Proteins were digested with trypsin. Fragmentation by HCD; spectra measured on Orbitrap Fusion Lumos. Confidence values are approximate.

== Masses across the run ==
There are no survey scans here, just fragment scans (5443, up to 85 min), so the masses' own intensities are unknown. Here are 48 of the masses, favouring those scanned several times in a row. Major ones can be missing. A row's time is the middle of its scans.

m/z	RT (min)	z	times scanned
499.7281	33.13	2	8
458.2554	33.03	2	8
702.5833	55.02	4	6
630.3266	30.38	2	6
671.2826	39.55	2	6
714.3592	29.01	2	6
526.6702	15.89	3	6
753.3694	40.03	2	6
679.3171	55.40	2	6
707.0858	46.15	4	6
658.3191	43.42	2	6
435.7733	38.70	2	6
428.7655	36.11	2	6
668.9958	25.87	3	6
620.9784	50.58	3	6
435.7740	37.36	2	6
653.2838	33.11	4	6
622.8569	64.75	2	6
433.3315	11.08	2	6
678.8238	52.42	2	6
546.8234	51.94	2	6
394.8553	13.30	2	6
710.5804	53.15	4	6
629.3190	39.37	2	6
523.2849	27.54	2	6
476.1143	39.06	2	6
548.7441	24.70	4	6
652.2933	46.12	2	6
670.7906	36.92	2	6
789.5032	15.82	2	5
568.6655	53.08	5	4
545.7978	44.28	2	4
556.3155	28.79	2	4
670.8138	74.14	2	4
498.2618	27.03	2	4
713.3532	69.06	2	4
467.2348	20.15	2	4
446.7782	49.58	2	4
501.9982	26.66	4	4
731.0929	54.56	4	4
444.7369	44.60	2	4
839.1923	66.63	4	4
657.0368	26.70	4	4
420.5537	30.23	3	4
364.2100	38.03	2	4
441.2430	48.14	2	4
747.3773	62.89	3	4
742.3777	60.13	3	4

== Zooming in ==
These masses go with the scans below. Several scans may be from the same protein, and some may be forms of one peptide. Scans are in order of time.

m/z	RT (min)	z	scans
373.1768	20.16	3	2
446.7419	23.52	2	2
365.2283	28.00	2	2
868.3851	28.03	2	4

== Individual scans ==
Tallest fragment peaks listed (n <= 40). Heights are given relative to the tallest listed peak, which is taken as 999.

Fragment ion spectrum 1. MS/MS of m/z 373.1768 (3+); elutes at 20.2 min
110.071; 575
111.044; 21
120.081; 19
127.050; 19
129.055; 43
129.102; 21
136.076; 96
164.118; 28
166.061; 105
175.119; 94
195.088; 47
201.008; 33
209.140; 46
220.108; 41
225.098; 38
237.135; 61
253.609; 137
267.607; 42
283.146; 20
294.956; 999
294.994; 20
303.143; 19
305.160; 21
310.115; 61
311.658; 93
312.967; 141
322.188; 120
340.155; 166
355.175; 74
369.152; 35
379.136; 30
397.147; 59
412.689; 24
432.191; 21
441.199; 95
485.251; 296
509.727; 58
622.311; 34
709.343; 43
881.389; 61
ID: VHGDSHYFR
Assignment confidence: high
Other contenders: none found
Peaks accounted for: y1 +R 175.119, y2 +F 322.188, y3 +Y 485.251, y4 +H 622.311, y4++ 311.658, y5 +S 709.343, y5++ 355.175, y6++ +D 412.689, y7 +G 881.389, y7++ 441.199, y8++ +H 509.727, y8+++ 340.155, b2 +VH 237.135, y2-NH3 305.160, y4-NH3++ 303.143, y7-H2O++ 432.191, a2 209.140, internal-HG 195.088, internal-SH 225.098, internal-HGD 310.115, internal-HGDS 397.147, immonium H 110.071, immonium F 120.081, immonium Y 136.076

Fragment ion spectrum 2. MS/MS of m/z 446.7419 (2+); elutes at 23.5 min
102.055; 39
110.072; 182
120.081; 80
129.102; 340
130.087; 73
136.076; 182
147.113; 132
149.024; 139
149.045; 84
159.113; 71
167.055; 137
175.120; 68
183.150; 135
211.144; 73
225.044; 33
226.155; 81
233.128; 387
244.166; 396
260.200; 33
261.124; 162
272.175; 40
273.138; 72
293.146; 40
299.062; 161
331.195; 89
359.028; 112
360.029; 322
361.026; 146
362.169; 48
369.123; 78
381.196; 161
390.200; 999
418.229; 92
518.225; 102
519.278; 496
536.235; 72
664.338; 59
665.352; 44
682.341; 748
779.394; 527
ID: IPYTSSPK
Assignment confidence: high
Other contenders: none found
Peaks accounted for: y1 +K 147.113, y2 +P 244.166, y3 +S 331.195, y4 +S 418.229, y5 +T 519.278, y6 +Y 682.341, y7 +P 779.394, y7++ 390.200, b2 +IP 211.144, y1-H2O 129.102, y1-NH3 130.087, y2-H2O 226.155, y7-H2O++ 381.196, a2 183.150, internal-PY-CO 233.128, internal-PY 261.124, internal-PYT 362.169, internal-PYTSS 536.235, immonium Y 136.076

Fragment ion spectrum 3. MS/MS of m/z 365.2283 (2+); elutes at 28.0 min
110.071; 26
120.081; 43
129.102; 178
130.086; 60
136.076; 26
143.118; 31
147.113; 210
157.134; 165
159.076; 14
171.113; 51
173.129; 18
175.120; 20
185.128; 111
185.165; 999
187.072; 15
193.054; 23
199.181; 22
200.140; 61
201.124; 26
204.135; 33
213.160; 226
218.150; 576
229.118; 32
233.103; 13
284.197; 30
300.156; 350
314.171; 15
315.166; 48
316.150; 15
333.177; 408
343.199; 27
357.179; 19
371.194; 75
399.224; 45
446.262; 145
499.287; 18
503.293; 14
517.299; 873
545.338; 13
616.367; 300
ID: LVAIDAK
Assignment confidence: high
Other contenders: none found
Peaks accounted for: y1 +K 147.113, y2 +A 218.150, y3 +D 333.177, y4 +I 446.262, y5 +A 517.299, y6 +V 616.367, b2 +LV 213.160, b3 +A 284.197, y1-H2O 129.102, y1-NH3 130.086, y2-H2O 200.140, y2-NH3 201.124, y3-H2O 315.166, y3-NH3 316.150, y5-H2O 499.287, a2 185.165, internal-VA-CO 143.118, internal-AI-CO 157.134, internal-DA-CO 159.076, internal-VA 171.113, internal-AI 185.128, internal-DA 187.072, internal-ID 229.118, internal-AID 300.156, internal-AIDA 371.194, internal-VAID 399.224

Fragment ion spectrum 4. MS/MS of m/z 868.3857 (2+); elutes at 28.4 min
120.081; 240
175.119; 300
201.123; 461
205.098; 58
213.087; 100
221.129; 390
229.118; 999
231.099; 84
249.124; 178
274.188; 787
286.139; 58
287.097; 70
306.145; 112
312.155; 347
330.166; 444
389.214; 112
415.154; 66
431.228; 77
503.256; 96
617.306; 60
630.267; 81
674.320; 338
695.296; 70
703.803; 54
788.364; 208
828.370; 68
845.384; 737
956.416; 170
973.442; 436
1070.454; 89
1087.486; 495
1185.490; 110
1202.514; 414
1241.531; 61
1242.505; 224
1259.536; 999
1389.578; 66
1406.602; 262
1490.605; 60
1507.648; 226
ID: VETFGDNQGNGNNDVR
Assignment confidence: high
Other contenders: none found
Peaks accounted for: y1 +R 175.119, y2 +V 274.188, y3 +D 389.214, y4 +N 503.256, y6 +GN 674.320, y7 +N 788.364, y8 +G 845.384, y9 +Q 973.442, y10 +N 1087.486, y11 +D 1202.514, y12 +G 1259.536, y12++ 630.267, y13 +F 1406.602, y13++ 703.803, y14 +T 1507.648, b2 +VE 229.118, b3 +T 330.166, y9-NH3 956.416, y10-NH3 1070.454, y11-NH3 1185.490, y12-H2O 1241.531, y12-NH3 1242.505, y13-NH3 1389.578, y13-NH3++ 695.296, b3-H2O 312.155, a2 201.123, internal-FG 205.098, internal-ET-H2O 213.087, internal-TF-CO 221.129, internal-ET 231.099, internal-TF 249.124, internal-GDN 287.097, internal-TFG 306.145, internal-GDNQ 415.154, immonium F 120.081

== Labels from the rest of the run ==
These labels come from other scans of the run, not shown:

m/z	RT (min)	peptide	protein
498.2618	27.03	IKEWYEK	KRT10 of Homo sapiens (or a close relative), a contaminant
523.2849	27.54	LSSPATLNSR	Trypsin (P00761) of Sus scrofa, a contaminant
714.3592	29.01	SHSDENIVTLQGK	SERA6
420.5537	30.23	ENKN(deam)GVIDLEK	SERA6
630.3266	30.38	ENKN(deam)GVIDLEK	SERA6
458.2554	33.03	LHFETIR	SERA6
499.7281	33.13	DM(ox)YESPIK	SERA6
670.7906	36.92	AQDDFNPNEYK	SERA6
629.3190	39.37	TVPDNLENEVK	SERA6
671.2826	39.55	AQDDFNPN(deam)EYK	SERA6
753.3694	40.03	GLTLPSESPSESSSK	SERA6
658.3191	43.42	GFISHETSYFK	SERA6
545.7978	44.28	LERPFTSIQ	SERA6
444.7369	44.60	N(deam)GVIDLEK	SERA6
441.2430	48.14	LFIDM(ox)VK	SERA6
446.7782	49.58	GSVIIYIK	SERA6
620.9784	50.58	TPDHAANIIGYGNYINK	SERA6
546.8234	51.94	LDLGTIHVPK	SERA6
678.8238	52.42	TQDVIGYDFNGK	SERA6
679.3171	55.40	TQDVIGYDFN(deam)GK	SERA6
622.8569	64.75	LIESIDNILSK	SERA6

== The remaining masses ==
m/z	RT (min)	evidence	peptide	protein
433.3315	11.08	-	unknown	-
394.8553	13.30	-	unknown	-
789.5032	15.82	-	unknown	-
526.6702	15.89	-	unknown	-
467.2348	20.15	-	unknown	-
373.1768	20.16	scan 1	VHGDSHYFR	-
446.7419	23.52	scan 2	IPYTSSPK	-
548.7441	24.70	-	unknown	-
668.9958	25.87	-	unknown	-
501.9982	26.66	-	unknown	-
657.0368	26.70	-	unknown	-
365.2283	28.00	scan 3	LVAIDAK	-
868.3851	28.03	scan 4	VETFGDNQGNGNNDVR	-
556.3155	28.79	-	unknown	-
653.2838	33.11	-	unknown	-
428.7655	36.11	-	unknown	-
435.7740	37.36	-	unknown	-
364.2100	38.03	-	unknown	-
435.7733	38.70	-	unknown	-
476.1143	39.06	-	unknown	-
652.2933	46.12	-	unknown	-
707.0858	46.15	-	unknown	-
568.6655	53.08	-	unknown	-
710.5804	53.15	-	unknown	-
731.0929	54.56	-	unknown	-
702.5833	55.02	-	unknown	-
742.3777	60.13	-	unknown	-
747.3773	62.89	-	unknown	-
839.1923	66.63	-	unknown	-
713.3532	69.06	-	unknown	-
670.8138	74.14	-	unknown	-